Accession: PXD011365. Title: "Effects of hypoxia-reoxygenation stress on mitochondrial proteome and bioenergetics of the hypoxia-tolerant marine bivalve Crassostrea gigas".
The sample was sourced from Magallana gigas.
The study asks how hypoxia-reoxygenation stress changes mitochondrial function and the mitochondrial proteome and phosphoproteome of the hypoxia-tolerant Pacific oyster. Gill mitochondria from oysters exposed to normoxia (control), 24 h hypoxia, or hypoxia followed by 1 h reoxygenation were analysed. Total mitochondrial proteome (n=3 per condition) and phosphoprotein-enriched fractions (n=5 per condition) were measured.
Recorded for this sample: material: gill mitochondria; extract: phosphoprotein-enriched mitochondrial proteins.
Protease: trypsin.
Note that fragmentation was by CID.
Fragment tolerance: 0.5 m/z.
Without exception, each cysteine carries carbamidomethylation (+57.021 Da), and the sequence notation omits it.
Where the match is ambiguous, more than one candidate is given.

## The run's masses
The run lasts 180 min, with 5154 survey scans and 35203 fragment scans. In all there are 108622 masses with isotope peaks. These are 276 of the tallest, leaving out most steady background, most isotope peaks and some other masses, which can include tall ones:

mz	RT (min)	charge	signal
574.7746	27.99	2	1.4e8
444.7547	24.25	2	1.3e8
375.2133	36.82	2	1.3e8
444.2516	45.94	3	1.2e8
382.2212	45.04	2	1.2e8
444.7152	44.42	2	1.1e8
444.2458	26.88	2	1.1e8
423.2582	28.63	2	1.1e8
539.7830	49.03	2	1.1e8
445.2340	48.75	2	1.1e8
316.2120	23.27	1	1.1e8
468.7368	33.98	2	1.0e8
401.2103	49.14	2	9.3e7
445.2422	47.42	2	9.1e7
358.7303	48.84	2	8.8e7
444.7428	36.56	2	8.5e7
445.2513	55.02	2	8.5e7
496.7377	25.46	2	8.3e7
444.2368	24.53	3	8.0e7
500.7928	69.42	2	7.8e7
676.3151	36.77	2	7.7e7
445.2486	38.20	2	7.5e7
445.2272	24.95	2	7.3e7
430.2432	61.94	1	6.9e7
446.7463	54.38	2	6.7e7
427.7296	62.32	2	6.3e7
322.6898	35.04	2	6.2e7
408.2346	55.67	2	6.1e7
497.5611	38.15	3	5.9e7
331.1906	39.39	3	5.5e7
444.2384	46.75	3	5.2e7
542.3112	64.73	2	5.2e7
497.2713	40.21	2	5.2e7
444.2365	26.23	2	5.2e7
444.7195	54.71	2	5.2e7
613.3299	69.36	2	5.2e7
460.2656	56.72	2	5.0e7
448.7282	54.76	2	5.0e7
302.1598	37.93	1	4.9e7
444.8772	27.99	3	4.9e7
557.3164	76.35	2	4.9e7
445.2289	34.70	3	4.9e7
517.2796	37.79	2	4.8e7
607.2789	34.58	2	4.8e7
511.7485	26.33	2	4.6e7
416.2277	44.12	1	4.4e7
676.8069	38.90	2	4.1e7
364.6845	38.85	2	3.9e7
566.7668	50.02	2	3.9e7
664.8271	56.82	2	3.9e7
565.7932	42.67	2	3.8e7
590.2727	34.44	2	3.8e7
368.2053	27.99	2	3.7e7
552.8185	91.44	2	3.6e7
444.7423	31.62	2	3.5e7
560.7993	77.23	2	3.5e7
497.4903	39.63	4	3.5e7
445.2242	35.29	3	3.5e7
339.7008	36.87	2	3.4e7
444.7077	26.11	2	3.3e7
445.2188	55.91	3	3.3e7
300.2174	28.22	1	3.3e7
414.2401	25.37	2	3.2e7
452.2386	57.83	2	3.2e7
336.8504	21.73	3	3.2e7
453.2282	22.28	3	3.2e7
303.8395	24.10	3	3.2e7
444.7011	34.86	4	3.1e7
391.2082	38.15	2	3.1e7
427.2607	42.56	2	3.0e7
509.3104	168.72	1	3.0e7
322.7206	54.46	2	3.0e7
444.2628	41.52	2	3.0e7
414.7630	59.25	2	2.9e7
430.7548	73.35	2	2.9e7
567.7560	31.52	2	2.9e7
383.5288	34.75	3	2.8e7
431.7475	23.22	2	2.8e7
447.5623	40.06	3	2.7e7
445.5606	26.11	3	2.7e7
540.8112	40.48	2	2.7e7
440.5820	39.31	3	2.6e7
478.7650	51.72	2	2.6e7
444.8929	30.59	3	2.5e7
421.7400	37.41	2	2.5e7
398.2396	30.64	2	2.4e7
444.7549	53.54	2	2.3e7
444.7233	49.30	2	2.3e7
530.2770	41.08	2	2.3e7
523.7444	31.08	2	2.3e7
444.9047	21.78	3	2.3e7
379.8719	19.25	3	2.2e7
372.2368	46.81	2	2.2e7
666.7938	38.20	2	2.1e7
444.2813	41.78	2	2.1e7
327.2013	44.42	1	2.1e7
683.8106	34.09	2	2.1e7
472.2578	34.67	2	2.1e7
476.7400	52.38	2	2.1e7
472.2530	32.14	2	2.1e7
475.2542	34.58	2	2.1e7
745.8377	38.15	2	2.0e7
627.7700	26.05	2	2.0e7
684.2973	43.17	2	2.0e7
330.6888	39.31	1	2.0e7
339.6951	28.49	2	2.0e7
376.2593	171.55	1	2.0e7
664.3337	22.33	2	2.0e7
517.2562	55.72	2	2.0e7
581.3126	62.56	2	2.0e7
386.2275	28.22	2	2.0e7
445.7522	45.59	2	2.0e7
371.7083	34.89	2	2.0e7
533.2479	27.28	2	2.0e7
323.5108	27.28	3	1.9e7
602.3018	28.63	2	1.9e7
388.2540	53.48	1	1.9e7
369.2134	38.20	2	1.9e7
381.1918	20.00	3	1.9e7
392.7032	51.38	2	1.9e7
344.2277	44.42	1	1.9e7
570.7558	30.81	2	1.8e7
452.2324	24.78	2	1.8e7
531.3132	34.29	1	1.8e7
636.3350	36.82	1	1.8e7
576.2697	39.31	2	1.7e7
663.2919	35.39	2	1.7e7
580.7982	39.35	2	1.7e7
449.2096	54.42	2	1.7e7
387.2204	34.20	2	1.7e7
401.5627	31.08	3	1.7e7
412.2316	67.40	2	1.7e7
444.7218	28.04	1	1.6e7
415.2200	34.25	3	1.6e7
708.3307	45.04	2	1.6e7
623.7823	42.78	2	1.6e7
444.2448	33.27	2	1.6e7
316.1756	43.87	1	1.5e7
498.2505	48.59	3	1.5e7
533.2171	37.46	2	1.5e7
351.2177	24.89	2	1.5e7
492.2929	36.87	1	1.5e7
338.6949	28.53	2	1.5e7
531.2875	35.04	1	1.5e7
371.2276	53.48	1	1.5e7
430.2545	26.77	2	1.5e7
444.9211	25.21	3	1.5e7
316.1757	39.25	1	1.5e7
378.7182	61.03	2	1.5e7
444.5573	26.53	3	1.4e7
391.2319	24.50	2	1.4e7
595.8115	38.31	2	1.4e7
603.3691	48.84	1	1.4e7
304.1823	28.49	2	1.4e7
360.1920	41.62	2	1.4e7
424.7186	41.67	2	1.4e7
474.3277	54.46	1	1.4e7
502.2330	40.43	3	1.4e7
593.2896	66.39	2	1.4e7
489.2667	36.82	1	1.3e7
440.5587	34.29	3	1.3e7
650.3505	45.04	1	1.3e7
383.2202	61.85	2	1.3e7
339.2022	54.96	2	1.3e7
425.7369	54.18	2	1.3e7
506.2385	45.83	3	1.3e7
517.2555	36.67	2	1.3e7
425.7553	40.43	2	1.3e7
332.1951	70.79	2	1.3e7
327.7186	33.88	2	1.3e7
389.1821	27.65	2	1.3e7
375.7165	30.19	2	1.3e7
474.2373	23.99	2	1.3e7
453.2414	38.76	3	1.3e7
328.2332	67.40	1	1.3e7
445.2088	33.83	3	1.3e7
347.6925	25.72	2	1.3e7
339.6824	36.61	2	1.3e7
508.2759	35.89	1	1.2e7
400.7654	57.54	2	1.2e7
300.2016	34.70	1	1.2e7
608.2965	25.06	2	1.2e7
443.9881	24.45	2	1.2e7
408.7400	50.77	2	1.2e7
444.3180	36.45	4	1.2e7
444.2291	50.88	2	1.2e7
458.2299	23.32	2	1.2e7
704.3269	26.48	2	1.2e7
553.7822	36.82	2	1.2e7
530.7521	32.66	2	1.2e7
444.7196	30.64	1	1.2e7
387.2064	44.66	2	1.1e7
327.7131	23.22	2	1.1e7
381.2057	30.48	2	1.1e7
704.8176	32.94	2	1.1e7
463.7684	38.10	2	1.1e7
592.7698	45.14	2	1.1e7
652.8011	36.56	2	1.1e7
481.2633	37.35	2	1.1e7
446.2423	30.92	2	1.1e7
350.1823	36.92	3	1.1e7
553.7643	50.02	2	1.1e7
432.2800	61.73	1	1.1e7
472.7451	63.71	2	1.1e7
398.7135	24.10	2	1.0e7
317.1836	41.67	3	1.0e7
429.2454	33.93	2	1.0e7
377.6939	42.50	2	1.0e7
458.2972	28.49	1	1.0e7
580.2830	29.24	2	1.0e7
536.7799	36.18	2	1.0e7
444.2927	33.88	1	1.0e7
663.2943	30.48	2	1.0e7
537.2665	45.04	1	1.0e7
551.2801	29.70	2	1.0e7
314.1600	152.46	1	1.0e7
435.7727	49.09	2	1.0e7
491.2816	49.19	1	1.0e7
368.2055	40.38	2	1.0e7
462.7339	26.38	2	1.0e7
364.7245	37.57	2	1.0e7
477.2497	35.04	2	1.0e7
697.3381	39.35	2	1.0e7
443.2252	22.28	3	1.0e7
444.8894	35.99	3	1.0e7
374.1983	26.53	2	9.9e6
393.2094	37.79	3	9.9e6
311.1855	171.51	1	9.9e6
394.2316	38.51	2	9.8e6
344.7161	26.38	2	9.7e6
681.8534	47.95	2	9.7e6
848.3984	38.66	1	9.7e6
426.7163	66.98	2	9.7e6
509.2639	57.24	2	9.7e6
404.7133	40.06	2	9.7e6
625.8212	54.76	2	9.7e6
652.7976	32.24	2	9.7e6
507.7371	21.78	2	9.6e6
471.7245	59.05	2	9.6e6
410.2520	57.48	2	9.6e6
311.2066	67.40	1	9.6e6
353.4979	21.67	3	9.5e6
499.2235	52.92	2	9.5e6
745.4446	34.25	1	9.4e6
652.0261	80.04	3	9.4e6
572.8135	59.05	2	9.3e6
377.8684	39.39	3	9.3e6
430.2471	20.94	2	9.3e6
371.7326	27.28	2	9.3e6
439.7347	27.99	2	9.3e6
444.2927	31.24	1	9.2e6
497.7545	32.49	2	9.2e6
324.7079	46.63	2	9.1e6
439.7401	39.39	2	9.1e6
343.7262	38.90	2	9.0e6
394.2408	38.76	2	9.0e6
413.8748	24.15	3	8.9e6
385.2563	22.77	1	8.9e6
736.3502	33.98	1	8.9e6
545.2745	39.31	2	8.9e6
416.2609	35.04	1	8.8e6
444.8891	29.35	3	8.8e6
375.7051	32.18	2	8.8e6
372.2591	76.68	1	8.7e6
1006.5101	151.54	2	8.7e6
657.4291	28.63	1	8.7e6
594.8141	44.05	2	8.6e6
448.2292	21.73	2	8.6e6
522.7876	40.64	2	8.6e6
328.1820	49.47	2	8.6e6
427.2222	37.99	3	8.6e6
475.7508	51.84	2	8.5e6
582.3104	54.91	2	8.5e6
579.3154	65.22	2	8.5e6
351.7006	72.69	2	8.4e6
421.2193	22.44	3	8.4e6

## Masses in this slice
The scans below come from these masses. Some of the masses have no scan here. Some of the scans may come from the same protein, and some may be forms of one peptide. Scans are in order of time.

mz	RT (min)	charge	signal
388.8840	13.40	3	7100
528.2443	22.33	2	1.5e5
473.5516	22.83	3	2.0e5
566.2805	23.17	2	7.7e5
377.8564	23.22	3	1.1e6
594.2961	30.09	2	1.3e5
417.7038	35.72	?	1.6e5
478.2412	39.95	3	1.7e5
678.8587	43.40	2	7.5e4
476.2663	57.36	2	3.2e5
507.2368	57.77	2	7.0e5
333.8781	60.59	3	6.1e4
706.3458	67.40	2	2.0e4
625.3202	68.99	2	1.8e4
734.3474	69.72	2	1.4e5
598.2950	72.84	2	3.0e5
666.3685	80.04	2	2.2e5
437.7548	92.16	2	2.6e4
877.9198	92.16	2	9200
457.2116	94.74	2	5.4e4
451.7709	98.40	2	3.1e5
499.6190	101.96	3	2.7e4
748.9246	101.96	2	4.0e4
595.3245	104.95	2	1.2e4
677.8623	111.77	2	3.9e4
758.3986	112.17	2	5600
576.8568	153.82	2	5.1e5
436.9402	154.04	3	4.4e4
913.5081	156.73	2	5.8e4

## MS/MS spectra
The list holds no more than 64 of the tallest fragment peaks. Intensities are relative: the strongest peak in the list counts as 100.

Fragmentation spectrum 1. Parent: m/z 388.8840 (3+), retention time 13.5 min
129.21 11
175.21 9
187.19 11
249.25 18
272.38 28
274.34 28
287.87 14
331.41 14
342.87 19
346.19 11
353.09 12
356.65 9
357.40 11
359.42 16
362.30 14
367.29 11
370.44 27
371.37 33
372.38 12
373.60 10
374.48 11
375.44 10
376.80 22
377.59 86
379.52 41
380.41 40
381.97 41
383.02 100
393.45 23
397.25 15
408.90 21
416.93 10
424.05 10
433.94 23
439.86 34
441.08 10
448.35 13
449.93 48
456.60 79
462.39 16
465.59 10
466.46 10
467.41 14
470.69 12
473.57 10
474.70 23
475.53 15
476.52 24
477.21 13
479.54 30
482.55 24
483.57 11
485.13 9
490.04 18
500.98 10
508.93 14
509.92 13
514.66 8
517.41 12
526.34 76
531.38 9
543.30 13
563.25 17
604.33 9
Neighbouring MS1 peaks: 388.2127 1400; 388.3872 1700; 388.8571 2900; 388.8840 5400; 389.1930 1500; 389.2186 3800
Call: EHLKNPDIAK (prob. 60%)
Fragment assignments: p-18^3+ at 383.02; y8^2+ at 449.93; y5^2+ at 272.38; y7^2+ at 393.45; y3 at 331.41; y5 at 543.30

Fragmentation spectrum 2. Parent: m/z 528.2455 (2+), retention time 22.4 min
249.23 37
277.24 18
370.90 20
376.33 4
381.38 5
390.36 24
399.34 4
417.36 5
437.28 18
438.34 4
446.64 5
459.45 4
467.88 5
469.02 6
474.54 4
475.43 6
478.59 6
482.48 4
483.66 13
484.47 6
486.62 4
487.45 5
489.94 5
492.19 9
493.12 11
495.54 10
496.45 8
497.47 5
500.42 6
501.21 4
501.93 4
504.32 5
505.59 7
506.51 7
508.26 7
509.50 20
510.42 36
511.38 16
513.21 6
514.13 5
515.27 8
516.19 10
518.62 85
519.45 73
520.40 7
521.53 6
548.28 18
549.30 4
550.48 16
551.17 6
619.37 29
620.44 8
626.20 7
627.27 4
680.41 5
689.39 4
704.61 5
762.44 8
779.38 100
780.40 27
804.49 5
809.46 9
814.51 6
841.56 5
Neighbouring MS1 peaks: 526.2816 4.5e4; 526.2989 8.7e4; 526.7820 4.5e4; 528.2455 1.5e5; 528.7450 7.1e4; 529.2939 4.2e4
Call: YICAGDTAGK (prob. 98%)
Fragment assignments: y8 at 779.38; a2 at 249.23; y7 at 619.37; y8 M+1 at 780.40; y8^2+ at 390.36; b3 at 437.28; y6 at 548.28; b2 at 277.24; y7 M+1 at 620.44; b4 at 508.26; b6 at 680.41; y4 at 376.33; y6 M+1 at 549.30; b3 M+1 at 438.34

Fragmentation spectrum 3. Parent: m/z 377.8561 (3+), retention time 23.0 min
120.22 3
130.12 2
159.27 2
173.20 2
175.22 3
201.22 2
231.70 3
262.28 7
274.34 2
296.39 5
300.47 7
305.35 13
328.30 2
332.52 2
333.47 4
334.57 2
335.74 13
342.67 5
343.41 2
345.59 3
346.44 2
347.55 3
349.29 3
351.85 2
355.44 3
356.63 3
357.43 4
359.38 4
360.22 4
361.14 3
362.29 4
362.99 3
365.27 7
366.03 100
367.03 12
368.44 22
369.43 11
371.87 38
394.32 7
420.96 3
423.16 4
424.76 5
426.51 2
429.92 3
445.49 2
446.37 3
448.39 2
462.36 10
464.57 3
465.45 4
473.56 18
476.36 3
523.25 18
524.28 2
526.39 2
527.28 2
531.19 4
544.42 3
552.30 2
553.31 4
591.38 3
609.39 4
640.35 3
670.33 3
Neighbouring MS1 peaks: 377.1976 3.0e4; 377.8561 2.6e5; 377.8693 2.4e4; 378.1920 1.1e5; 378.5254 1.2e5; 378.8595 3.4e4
Call: HGAGAEFSTVR (prob. 95%)
Fragment assignments: p-18^3+ at 371.87; b6 at 523.25; y5^2+ at 305.35; b7^2+ at 335.74; y4 at 462.36; b5 at 394.32; y5 at 609.39; b7 at 670.33; y1 at 175.22; immonium F at 120.22; b6 M+1 at 524.28; y2 at 274.34

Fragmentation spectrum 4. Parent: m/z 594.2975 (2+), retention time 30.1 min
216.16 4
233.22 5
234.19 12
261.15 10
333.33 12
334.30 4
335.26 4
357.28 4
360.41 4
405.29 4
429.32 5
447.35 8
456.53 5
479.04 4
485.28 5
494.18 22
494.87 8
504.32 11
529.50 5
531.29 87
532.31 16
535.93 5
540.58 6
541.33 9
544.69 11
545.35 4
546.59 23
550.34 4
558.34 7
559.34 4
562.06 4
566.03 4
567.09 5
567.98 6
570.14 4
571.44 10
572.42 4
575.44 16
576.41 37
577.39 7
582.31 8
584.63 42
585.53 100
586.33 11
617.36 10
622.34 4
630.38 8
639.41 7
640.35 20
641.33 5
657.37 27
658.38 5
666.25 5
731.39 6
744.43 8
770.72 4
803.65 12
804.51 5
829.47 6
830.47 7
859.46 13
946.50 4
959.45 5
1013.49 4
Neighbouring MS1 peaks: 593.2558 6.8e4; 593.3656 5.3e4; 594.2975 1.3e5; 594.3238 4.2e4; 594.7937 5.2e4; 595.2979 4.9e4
Call: VTQDNVPVCR (prob. 99%)
Fragment assignments: p-18^2+ at 585.53; y4 at 531.29; b6 at 657.37; y8^2+ at 494.18; b6-17 at 640.35; y4 M+1 at 532.31; y7 at 859.46; y9^2+ at 544.69; b5-17 at 541.33; y6 at 744.43; y5 at 630.38; b5 at 558.34; b6-18 at 639.41; b6 M+1 at 658.38; b6-17 M+1 at 641.33; y2 at 335.26; b9 at 1013.49

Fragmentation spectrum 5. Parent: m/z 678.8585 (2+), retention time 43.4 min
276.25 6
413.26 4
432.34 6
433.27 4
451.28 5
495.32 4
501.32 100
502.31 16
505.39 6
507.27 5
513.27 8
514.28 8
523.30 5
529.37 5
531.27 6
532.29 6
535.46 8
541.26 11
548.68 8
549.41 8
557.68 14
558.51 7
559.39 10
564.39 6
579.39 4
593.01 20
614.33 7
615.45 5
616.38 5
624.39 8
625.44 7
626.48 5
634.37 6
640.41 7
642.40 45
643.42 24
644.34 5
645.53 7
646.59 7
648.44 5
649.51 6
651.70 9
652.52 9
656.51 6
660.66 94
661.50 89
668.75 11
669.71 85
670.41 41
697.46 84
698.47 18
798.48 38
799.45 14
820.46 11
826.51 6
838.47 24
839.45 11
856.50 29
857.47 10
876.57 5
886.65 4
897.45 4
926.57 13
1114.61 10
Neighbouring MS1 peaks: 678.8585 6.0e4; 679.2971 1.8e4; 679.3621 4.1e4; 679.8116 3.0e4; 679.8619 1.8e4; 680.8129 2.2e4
Call: EISTQTPVPQTR (prob. 99%)
Fragment assignments: y4 at 501.32; p-18^2+ at 669.71; y6 at 697.46; b6-18 at 642.40; y7 at 798.48; b8 at 856.50; b6-18 M+1 at 643.42; b8-18 at 838.47; y6 M+1 at 698.47; y4 M+1 at 502.31; y7 M+1 at 799.45; y8 at 926.57; b5-18 at 541.26; y10 at 1114.61; b5 at 559.39; b8 M+1 at 857.47; y2 at 276.25; a5 at 531.27; b4-18 at 413.26

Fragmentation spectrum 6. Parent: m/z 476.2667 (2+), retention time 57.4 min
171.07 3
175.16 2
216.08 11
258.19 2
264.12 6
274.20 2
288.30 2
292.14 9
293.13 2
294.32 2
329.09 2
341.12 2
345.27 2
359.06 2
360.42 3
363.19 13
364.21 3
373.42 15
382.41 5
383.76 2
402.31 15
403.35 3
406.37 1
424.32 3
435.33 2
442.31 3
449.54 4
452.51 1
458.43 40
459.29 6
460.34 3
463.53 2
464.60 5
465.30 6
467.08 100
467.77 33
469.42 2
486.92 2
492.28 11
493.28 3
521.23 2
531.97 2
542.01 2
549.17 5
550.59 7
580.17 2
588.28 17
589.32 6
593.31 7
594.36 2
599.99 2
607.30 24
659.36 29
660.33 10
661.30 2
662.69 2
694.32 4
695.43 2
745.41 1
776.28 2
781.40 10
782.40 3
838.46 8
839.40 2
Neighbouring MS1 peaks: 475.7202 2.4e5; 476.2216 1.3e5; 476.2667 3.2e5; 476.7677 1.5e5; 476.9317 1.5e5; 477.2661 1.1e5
Call: IGSTTGFLR (prob. 99%)
Fragment assignments: p-18^2+ at 467.08; y4 at 492.28; y7 at 781.40; y8 at 838.46; y5 at 593.31; y6 at 694.32; y7 M+1 at 782.40; b5-18 at 442.31; b2 at 171.07; y4 M+1 at 493.28; b4-18 at 341.12; y8 M+1 at 839.40; y5 M+1 at 594.36; y6 M+1 at 695.43

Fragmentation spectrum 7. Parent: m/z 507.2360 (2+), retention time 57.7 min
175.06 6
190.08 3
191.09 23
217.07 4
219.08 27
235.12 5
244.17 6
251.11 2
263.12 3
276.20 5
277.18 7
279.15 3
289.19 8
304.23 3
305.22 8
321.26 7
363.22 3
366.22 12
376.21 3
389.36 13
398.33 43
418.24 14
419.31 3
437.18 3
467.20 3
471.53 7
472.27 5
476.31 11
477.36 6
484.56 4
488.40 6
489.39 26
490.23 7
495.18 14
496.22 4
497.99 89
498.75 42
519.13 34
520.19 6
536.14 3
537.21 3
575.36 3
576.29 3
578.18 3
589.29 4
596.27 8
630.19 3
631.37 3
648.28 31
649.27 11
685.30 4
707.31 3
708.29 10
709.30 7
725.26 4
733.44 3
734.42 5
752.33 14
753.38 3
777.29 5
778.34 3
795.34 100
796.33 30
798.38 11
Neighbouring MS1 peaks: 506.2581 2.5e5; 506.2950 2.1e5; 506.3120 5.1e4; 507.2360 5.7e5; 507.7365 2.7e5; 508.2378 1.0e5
Call: AFFETENR (prob. 99%)
Fragment assignments: y6 at 795.34; p-18^2+ at 497.99; y6^2+ at 398.33; y4 at 519.13; y5 at 648.28; y6 M+1 at 796.33; b2 at 219.08; a2 at 191.09; y3 at 418.24; b4 at 495.18; y6-18^2+ at 389.36; b3 at 366.22; y5 M+1 at 649.27; b5 at 596.27; y2 at 289.19; y4 M+1 at 520.19; y1 at 175.06; y6-18 at 777.29; b6 at 725.26; b4 M+1 at 496.22; a4 at 467.20; b6-18 at 707.31; y3 M+1 at 419.31; y5-18 at 630.19; b5-18 at 578.18

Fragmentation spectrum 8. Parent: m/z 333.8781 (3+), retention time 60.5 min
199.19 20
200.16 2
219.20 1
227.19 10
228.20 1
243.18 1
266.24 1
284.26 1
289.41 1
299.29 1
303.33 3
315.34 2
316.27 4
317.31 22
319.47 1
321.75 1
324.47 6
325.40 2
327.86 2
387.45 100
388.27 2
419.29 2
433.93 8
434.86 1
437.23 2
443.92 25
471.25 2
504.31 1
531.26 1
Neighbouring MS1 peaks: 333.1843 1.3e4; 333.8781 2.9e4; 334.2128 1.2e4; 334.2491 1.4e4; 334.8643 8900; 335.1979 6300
Call: LILEIDKR (prob. 70%)
Fragment assignments: y6^2+ at 387.45; y7^2+ at 443.92; a2 at 199.19; b2 at 227.19; y2 at 303.33

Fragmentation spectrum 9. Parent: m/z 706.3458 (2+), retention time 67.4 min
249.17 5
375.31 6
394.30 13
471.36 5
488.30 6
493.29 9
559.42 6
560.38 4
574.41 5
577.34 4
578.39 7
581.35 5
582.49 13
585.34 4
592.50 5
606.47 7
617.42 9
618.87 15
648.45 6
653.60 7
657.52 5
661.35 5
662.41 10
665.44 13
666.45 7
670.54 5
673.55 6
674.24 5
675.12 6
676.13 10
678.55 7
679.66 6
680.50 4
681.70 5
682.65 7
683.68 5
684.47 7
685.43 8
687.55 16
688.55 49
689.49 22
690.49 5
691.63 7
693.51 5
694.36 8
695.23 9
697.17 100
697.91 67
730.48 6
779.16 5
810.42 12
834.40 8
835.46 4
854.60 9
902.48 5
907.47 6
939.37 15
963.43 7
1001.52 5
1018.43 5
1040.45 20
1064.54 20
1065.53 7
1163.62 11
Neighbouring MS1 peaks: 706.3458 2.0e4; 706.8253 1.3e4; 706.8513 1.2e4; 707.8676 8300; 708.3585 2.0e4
Call: TFVTENNLVCSK (prob. 99%)
Fragment assignments: p-18^2+ at 697.17; y9 at 1064.54; y3 at 394.30; y10^2+ at 582.49; y10 at 1163.62; y4 at 493.29; y7 at 834.40; b5 at 578.39; y8 at 963.43; y9 M+1 at 1065.53; y5 at 606.47; b9-17 at 1001.52; b9 at 1018.43; b8-17 at 902.48; b2 at 249.17; y7 M+1 at 835.46

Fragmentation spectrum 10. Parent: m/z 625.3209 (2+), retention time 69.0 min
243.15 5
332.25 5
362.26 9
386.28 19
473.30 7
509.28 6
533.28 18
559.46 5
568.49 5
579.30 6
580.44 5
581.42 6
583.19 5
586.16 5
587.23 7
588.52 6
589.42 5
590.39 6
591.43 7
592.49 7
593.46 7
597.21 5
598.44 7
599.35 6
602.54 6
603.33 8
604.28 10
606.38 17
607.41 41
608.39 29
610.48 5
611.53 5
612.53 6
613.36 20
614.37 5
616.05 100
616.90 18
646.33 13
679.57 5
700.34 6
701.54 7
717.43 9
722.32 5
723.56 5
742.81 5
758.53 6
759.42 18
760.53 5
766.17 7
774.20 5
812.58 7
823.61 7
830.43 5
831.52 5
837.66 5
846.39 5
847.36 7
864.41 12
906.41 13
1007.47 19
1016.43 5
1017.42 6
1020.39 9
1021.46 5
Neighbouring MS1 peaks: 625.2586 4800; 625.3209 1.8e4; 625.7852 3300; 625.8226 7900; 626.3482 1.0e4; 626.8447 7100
Call: NQTFLLM[Oxidation]PNR (prob. 99%)
Fragment assignments: p-18^2+ at 616.05; y3 at 386.28; y8 at 1007.47; y4 at 533.28; y6 at 759.42; y5 at 646.33; y7 at 906.41; b7 at 864.41; b5 at 604.28; b6 at 717.43; b7-17 at 847.36; b5-17 at 587.23; b4-18 at 473.30; b6-17 at 700.34; b2 at 243.15; b7-18 at 846.39; y6 M+1 at 760.53

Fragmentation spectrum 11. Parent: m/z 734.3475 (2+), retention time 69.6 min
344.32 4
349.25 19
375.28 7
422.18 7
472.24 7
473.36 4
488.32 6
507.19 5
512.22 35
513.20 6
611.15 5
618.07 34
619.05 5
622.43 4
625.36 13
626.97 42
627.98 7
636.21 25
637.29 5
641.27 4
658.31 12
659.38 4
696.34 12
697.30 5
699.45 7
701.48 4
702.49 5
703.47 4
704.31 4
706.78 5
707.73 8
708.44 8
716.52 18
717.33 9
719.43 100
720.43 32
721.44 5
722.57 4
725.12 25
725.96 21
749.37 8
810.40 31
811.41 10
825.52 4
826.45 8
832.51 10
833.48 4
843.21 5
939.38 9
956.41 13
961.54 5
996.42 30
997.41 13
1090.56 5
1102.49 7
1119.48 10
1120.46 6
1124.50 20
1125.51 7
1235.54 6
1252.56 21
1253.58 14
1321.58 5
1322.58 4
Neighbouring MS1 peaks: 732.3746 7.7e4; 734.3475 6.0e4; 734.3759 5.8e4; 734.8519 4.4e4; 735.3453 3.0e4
Call: SQQQWNALYSDK (prob. 99%)
Fragment assignments: y10^2+ at 626.97; y4 at 512.22; y7 at 810.40; y8 at 996.42; p-18^2+ at 725.12; y10 at 1252.56; y9 at 1124.50; y3 at 349.25; y10 M+1 at 1253.58; y5 at 625.36; b8 at 956.41; y8 M+1 at 997.41; b5 at 658.31; y6 at 696.34; b9 at 1119.48; y7 M+1 at 811.41; b8-17 at 939.38; b7-17 at 826.45; b9-17 at 1102.49; b4 at 472.24; y9 M+1 at 1125.51; y10-17 at 1235.54; b9 M+1 at 1120.46; y4 M+1 at 513.20; b11 at 1321.58; y6 M+1 at 697.30; b7 at 843.21; b5-17 at 641.27; b11 M+1 at 1322.58; b5 M+1 at 659.38

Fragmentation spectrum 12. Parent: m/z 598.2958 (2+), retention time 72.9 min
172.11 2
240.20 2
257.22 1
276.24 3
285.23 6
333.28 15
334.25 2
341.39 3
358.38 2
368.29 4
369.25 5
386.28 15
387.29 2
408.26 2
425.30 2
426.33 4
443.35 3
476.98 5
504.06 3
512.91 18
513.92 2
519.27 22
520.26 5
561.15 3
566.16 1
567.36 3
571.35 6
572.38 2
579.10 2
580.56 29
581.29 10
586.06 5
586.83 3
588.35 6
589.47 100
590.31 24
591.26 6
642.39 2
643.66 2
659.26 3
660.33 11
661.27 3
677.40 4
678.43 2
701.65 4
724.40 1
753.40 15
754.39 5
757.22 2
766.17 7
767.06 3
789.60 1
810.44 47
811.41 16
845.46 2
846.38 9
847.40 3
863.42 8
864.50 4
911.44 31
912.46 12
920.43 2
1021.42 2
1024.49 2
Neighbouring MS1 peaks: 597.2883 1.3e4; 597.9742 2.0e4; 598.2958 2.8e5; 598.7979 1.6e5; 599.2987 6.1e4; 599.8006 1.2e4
Call: GNLTGYAWGTR (prob. 99%)
Fragment assignments: p-18^2+ at 589.47; y7 at 810.44; y8 at 911.44; y5 at 590.31; y4 at 519.27; y9^2+ at 512.91; y7 M+1 at 811.41; b4 at 386.28; y3 at 333.28; y6 at 753.40; y8 M+1 at 912.46; b7-17 at 660.33; b8-17 at 846.38; b8 at 863.42; b6-18 at 588.35; y5 M+1 at 591.26; b3 at 285.23; b4-17 at 369.25; y4 M+1 at 520.26; y6 M+1 at 754.39; b7 at 677.40; b8 M+1 at 864.50; b5 at 443.35; b7-17 M+1 at 661.27; b8-17 M+1 at 847.40; y2 at 276.24; b7-18 at 659.26; b4 M+1 at 387.29; b8-18 at 845.46; b9 at 920.43; b2 at 172.11; b7 M+1 at 678.43; a3 at 257.22

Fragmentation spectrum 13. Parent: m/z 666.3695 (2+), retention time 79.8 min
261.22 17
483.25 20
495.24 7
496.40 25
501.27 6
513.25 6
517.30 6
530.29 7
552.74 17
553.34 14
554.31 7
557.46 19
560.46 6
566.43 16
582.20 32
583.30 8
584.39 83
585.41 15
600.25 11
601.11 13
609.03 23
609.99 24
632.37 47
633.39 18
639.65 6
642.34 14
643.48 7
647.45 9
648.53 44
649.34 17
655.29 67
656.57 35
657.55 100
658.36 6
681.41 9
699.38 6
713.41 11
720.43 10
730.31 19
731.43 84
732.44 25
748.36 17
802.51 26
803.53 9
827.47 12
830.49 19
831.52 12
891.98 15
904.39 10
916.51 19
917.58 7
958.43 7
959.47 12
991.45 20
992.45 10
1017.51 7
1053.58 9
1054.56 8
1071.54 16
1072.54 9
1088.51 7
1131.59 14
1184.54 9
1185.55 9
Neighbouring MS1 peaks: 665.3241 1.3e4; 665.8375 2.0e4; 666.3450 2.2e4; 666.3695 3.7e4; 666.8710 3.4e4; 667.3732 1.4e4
Call: LSGGTNFAPLINK (prob. 99%)
Fragment assignments: p-18^2+ at 657.55; y5 at 584.39; y6 at 655.29; y7 at 802.51; y12^2+ at 609.99; y8 at 916.51; b8-18 at 730.31; b8 at 748.36; y2 at 261.22; b11 at 1071.54; y11^2+ or y5-18 at 566.43; y5 M+1 at 585.41; y11 at 1131.59; b9-18 at 827.47; b11 M+1 at 1072.54; b12 at 1185.55; b11-18 at 1053.58; y7 M+1 at 803.53; b6 at 530.29; y8 M+1 at 917.58; y9 at 1017.51; b10 at 958.43; b6-17 at 513.25

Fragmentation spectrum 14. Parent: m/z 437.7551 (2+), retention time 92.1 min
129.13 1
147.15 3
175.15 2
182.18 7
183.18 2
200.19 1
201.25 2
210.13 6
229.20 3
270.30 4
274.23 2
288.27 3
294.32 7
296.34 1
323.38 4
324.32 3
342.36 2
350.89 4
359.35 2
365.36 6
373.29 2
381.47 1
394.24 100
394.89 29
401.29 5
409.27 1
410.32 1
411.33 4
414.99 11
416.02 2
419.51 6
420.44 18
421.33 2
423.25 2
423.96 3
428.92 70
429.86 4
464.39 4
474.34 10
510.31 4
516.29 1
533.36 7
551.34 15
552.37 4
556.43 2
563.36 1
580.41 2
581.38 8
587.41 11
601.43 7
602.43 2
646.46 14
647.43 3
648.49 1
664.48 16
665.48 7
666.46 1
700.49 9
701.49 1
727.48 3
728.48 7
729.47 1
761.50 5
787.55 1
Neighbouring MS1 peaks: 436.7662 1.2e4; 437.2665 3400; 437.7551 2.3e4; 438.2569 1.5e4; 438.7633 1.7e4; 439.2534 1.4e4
Call: SSLLDAIR (prob. 99%)
Fragment assignments: y7^2+ at 394.24; p-18^2+ at 428.92; y5 or b6 at 587.41; y4 at 474.34; y6 or b7 at 700.49; b4 at 401.29; a2 at 147.15; y3 at 359.35; b5 at 516.29

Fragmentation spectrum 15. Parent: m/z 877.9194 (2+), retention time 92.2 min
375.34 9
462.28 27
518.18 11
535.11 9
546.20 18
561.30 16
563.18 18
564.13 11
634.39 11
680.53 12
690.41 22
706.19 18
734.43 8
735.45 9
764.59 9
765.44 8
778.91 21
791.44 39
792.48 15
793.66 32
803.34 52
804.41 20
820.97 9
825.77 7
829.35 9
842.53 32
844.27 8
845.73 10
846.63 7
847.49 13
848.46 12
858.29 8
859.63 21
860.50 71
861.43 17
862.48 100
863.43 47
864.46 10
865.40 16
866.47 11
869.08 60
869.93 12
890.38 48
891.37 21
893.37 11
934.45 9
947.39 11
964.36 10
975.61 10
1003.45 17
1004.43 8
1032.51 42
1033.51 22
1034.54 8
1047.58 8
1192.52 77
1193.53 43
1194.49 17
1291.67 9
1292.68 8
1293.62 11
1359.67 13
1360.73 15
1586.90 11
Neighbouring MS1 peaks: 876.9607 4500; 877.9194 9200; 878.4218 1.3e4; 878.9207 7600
Call: YGENVCGIATEVSTVR (prob. 99%)
Fragment assignments: y8 at 862.48; y11 at 1192.52; p-18^2+ at 869.08; y8 M+1 at 863.43; y11 M+1 at 1193.53; y10 at 1032.51; y7 at 791.44; y4 at 462.28; y6 at 690.41; y10 M+1 at 1033.51; b5-17 at 546.20; b5 at 563.18; b6-17 at 706.19; y5 at 561.30; a8 at 865.40; y7 M+1 at 792.48; b12 at 1293.62; b9-17 at 947.39; b8 at 893.37; y9 at 975.61; b9 at 964.36; y12 at 1291.67; y3 at 375.34; y12 M+1 at 1292.68

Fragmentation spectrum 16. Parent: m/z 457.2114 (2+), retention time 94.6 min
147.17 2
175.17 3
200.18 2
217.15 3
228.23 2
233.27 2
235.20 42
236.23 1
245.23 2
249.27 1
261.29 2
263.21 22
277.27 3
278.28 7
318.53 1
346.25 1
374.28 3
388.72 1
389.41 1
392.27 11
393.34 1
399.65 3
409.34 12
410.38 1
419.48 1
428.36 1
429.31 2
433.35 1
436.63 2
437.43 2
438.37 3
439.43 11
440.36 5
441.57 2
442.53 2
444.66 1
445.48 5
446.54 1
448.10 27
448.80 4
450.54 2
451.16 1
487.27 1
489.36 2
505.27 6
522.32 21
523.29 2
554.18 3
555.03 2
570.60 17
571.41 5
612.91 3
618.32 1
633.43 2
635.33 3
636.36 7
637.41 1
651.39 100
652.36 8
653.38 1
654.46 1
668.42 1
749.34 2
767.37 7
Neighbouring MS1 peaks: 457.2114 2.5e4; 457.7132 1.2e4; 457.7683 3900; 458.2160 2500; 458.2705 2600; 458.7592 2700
Call: DFEIMMK (prob. 99%)
Fragment assignments: y5 at 651.39; a2 at 235.20; p-18^2+ at 448.10; b2 at 263.21; y4 at 522.32; y3 at 409.34; b3 at 392.27; y5 M+1 at 652.36; b5 at 636.36; b6 at 767.37; y2 at 278.28; b4 at 505.27; b3-18 at 374.28; y1 at 147.17; y4 M+1 at 523.29; b5 M+1 at 637.41; y3 M+1 at 410.38; b3 M+1 at 393.34

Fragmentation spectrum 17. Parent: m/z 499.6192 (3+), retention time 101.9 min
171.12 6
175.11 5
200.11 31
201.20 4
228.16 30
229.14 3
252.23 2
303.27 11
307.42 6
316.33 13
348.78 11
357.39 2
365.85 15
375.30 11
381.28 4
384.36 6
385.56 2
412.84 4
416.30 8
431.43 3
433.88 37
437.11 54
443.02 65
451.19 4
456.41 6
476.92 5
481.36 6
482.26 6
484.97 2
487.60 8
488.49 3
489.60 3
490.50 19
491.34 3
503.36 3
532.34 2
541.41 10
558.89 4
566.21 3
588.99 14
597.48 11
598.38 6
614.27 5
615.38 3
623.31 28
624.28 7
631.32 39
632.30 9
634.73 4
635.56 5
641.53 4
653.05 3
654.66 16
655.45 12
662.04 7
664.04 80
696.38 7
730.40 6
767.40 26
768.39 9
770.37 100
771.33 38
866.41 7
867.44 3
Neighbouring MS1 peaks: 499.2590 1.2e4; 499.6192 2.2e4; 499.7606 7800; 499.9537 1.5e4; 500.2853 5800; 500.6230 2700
Call: VAPLTDGLVQSLQR (prob. 99%)
Fragment assignments: y12^2+ at 664.04; y5 at 631.32; b9^2+ at 433.88; b8 at 767.40; y6^2+ at 365.85; b12-18^2+ at 588.99; y5^2+ at 316.33; y2 at 303.27; b8-18^2+ at 375.30; b6 at 597.48; b11^2+ at 541.41; y5 M+1 at 632.30; b8 M+1 at 768.39; y3 at 416.30; b9 at 866.41; b5 at 482.26; y6 at 730.40; b2 at 171.12; y1 at 175.11; y10^2+ at 558.89; b4 at 381.28; b9 M+1 at 867.44; y4 at 503.36

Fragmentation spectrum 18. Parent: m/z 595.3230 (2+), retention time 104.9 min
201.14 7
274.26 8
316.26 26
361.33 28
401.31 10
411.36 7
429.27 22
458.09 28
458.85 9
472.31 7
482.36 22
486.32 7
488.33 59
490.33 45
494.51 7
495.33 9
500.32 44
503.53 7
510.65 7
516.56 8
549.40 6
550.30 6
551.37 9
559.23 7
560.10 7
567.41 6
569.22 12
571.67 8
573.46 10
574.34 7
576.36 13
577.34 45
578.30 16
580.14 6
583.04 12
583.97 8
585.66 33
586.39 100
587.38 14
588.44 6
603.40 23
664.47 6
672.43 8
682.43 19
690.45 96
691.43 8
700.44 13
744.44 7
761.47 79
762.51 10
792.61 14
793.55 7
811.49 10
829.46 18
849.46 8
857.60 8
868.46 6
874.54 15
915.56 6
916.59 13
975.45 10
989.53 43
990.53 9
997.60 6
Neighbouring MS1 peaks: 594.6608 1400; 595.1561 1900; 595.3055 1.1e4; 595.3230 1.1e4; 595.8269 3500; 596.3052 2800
Call: SLDLASLESVR (prob. 99%)
Fragment assignments: p-18^2+ at 586.39; y6 at 690.45; y7 at 761.47; y4 at 490.33; b5 at 500.32; y9 at 989.53; y3 at 361.33; b3 at 316.26; y5 at 603.40; b5-18 at 482.36; b4 at 429.27; b7-18 at 682.43; b8 at 829.46; y8 at 874.54; b7 at 700.44; b9 at 916.59; b8-18 at 811.49; a4 at 401.31; y7 M+1 at 762.51; y9 M+1 at 990.53; y9^2+ at 495.33; y6 M+1 at 691.43; y2 at 274.26; b4-18 at 411.36; b2 at 201.14; y9-18^2+ at 486.32; y7-17 at 744.44; b10-18 at 997.60

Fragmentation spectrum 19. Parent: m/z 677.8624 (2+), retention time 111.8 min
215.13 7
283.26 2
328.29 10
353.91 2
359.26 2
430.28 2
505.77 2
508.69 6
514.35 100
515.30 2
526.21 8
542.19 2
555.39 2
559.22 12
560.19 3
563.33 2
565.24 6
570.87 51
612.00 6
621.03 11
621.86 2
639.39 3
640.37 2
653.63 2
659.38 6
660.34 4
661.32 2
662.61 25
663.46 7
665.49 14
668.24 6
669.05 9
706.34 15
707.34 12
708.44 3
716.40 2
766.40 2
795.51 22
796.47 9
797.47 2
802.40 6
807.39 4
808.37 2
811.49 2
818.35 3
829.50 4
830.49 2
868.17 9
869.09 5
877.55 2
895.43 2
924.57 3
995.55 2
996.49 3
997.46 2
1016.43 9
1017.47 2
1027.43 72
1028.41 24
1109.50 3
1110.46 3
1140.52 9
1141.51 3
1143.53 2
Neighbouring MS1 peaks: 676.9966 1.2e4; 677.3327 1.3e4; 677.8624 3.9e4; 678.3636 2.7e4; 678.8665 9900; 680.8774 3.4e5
Call: TLLPQYLGMYR (prob. 99%)
Fragment assignments: y8^2+ at 514.35; y8 at 1027.43; y9^2+ at 570.87; y8 M+1 at 1028.41; b3 at 328.29; p-18^2+ at 669.05; y9 at 1140.52; y4 at 526.21; b2 at 215.13; y6 at 802.40; b7 at 829.50; y9 M+1 at 1141.51; y5 at 639.39; b7-18 at 811.49; b6 at 716.40; b7 M+1 at 830.49

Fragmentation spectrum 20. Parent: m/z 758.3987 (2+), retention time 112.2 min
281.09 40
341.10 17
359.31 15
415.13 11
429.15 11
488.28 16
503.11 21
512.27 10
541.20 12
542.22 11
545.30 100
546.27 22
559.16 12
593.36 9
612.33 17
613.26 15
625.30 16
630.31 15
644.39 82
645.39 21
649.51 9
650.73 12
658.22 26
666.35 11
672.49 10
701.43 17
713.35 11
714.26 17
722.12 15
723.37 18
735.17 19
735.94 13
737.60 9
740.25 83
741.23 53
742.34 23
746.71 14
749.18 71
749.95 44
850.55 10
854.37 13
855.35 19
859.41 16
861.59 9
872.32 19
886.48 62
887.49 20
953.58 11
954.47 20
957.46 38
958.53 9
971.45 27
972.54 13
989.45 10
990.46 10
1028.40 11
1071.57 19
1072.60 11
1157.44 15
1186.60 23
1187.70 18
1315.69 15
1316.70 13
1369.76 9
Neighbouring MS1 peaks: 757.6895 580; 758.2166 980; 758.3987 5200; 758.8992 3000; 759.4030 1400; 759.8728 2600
Call: not identified

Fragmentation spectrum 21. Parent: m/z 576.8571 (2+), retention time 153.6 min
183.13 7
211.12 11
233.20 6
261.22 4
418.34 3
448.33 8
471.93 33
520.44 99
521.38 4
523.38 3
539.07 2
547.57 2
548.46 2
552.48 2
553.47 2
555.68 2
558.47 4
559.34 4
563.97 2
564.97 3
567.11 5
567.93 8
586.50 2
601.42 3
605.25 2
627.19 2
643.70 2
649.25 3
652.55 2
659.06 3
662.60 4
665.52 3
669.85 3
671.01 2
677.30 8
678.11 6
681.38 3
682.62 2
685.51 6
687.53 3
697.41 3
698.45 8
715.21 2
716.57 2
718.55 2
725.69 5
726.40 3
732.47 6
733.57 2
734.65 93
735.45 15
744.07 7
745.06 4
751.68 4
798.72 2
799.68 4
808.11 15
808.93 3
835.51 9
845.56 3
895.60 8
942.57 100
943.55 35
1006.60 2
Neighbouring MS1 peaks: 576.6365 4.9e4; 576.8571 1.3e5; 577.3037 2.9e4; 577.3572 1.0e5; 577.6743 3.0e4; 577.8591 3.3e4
Call: LPPLMEIVLK (prob. 99%)
Fragment assignments: y8 at 942.57; y9^2+ at 520.44; y8 M+1 at 943.55; y8^2+ at 471.93; b2 at 211.12; a2 at 183.13; y6 at 732.47; y7 at 845.56; y5 at 601.42; b6 at 681.38; b5 at 552.48; b9 at 1006.60; y6 M+1 at 733.57

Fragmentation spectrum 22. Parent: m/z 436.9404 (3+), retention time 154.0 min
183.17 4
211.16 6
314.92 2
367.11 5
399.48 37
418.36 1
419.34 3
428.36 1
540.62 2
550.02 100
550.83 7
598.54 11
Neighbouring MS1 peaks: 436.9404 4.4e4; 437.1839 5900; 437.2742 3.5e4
Compared with scan 21, this peptide measures about 156.10 Da heavier. Shared peaks include that scan's b2. Moved by the same mass, divided by the ion's charge: scan 21's y8^2+ to 550.02 (y9^2+ here), y9^2+ to 598.54 (y10^2+ here).
Call: LPPLMEIVLKR (prob. 75%)
Fragment assignments: y9^2+ at 550.02; y10^3+ at 399.48; y10^2+ at 598.54; b2 at 211.16; y9^3+ at 367.11; a2 at 183.17; y5^2+ at 314.92

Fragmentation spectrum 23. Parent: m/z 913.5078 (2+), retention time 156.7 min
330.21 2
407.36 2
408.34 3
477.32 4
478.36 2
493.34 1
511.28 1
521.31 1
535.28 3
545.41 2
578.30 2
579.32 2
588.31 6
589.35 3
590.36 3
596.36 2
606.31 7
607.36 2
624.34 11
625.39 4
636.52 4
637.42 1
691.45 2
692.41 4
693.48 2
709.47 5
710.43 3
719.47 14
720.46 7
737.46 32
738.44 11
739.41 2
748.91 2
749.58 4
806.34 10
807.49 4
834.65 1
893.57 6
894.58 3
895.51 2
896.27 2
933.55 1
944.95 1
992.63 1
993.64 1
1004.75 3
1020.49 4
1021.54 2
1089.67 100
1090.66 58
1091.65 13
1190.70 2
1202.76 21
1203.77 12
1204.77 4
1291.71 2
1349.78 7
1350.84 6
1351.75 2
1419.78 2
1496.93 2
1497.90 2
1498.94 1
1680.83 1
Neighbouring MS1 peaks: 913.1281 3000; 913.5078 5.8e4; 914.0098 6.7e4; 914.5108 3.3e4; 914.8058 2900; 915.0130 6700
Call: TDIFFLPVSGLTGAFLK (prob. 99%)
Fragment assignments: y11 at 1089.67; y11 M+1 at 1090.66; b6 at 737.46; y12 at 1202.76; b6-18 at 719.47; y12 M+1 at 1203.77; b5 at 624.34; b6 M+1 at 738.44; y8 or a7 at 806.34; b5-18 at 606.31; y13 at 1349.78; b6-18 M+1 at 720.46; y9 at 893.57; y13 M+1 at 1350.84; a6 at 709.47; y6 at 636.52; y7 at 749.58; b5 M+1 at 625.39; b4 at 477.32; b9 at 1020.49; y9 M+1 at 894.58; y5 at 535.28; a5 at 596.36; y14^2+ at 748.91; y11^2+ at 545.41; b14 at 1419.78; b9 M+1 at 1021.54; b12 at 1291.71; b11 at 1190.70; b3 at 330.21; y6 M+1 at 637.42; b8 at 933.55

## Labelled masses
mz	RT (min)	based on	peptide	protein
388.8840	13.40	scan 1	EHLKNPDIAK (uncertain)	Stress-induced-phosphoprotein 1 (K1PBB1), if the peptide is right
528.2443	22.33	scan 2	YICAGDTAGK	PAN2
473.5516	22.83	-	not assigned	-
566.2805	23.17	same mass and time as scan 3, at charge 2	HGAGAEFSTVR	1-phosphatidylinositol-5-phosphate 4-kinase (A0A8W8M7W2)
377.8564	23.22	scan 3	HGAGAEFSTVR	1-phosphatidylinositol-5-phosphate 4-kinase (A0A8W8M7W2)
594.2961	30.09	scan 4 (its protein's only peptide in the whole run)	VTQDNVPVCR	protein-tyrosine-phosphatase (A0A8W8MI26) (rests on one peptide)
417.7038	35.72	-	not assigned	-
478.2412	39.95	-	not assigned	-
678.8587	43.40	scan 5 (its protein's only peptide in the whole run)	EISTQTPVPQTR	Uncharacterized protein (K1PRS1) (rests on one peptide)
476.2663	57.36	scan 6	IGSTTGFLR	Phosphonoacetaldehyde hydrolase (A0A8W8LAN9)
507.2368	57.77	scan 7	AFFETENR	Eukaryotic peptide chain release factor GTP-binding subunit ERF3B (K1RCY7)
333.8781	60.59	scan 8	LILEIDKR (uncertain)	Stress-induced-phosphoprotein 1 (K1PBB1), if the peptide is right
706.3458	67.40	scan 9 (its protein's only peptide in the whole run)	TFVTENNLVCSK	Major facilitator superfamily (MFS) profile domain-containing protein (A0A8W8JRD2) (rests on one peptide)
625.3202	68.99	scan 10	NQTFLLM[Oxidation]PNR	Eukaryotic peptide chain release factor GTP-binding subunit ERF3B (K1RCY7)
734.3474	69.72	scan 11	SQQQWNALYSDK	MAM and LDL-receptor class A domain-containing protein 1 (A0A8W8NNU4)
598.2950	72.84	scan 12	GNLTGYAWGTR	28S ribosomal protein S34, mitochondrial (K1RJH1)
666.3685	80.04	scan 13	LSGGTNFAPLINK	Retinol dehydrogenase 12 (K1QXA1)
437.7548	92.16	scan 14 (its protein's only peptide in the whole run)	SSLLDAIR	WASH1 WAHD domain-containing protein (A0A8W8M2U5) (rests on one peptide)
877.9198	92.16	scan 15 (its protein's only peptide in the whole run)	YGENVCGIATEVSTVR	Peptidase C1A papain C-terminal domain-containing protein (A0A8W8LDC5) (rests on one peptide)
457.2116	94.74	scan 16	DFEIMMK	MAM and LDL-receptor class A domain-containing protein 1 (A0A8W8NNU4)
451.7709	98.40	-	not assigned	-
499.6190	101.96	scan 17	VAPLTDGLVQSLQR	D-lactate dehydrogenase (cytochrome) (A0A8W8JWI1)
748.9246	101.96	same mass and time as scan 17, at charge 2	VAPLTDGLVQSLQR	D-lactate dehydrogenase (cytochrome) (A0A8W8JWI1)
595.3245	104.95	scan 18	SLDLASLESVR	Retinol dehydrogenase 12 (K1QXA1)
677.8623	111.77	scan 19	TLLPQYLGMYR	1-phosphatidylinositol-5-phosphate 4-kinase (A0A8W8M7W2)
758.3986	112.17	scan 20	not assigned	-
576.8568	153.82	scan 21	LPPLMEIVLK	28S ribosomal protein S34, mitochondrial (K1RJH1)
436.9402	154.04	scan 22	LPPLMEIVLKR (uncertain)	28S ribosomal protein S34, mitochondrial (K1RJH1), if the peptide is right
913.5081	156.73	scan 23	TDIFFLPVSGLTGAFLK	Eukaryotic peptide chain release factor GTP-binding subunit ERF3B (K1RCY7)

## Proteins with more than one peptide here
- Scans 3 and 19: 2 peptides of 1-phosphatidylinositol-5-phosphate 4-kinase (A0A8W8M7W2, Magallana gigas). These scans cover residues 168-178 and 382-392 of its 409 residues.
- Scans 7, 10 and 23: 3 peptides of Eukaryotic peptide chain release factor GTP-binding subunit ERF3B (CGI_10011160, K1RCY7, Magallana gigas). These scans cover residues 201-208, 310-326 and 387-396 of its 555 residues.
- Scans 11 and 16: 2 peptides of MAM and LDL-receptor class A domain-containing protein 1 (A0A8W8NNU4, Magallana gigas). These scans cover residues 135-146 and 157-163 of its 2824 residues.
- Scans 12 and 21: 2 peptides of 28S ribosomal protein S34, mitochondrial (CGI_10025756, K1RJH1, Magallana gigas). These scans cover residues 59-69 and 121-130 of its 175 residues. Scan 22 may belong here too.
- Scans 13 and 18: 2 peptides of Retinol dehydrogenase 12 (CGI_10022993, K1QXA1, Magallana gigas). These scans cover residues 144-156 and 346-356 of its 566 residues.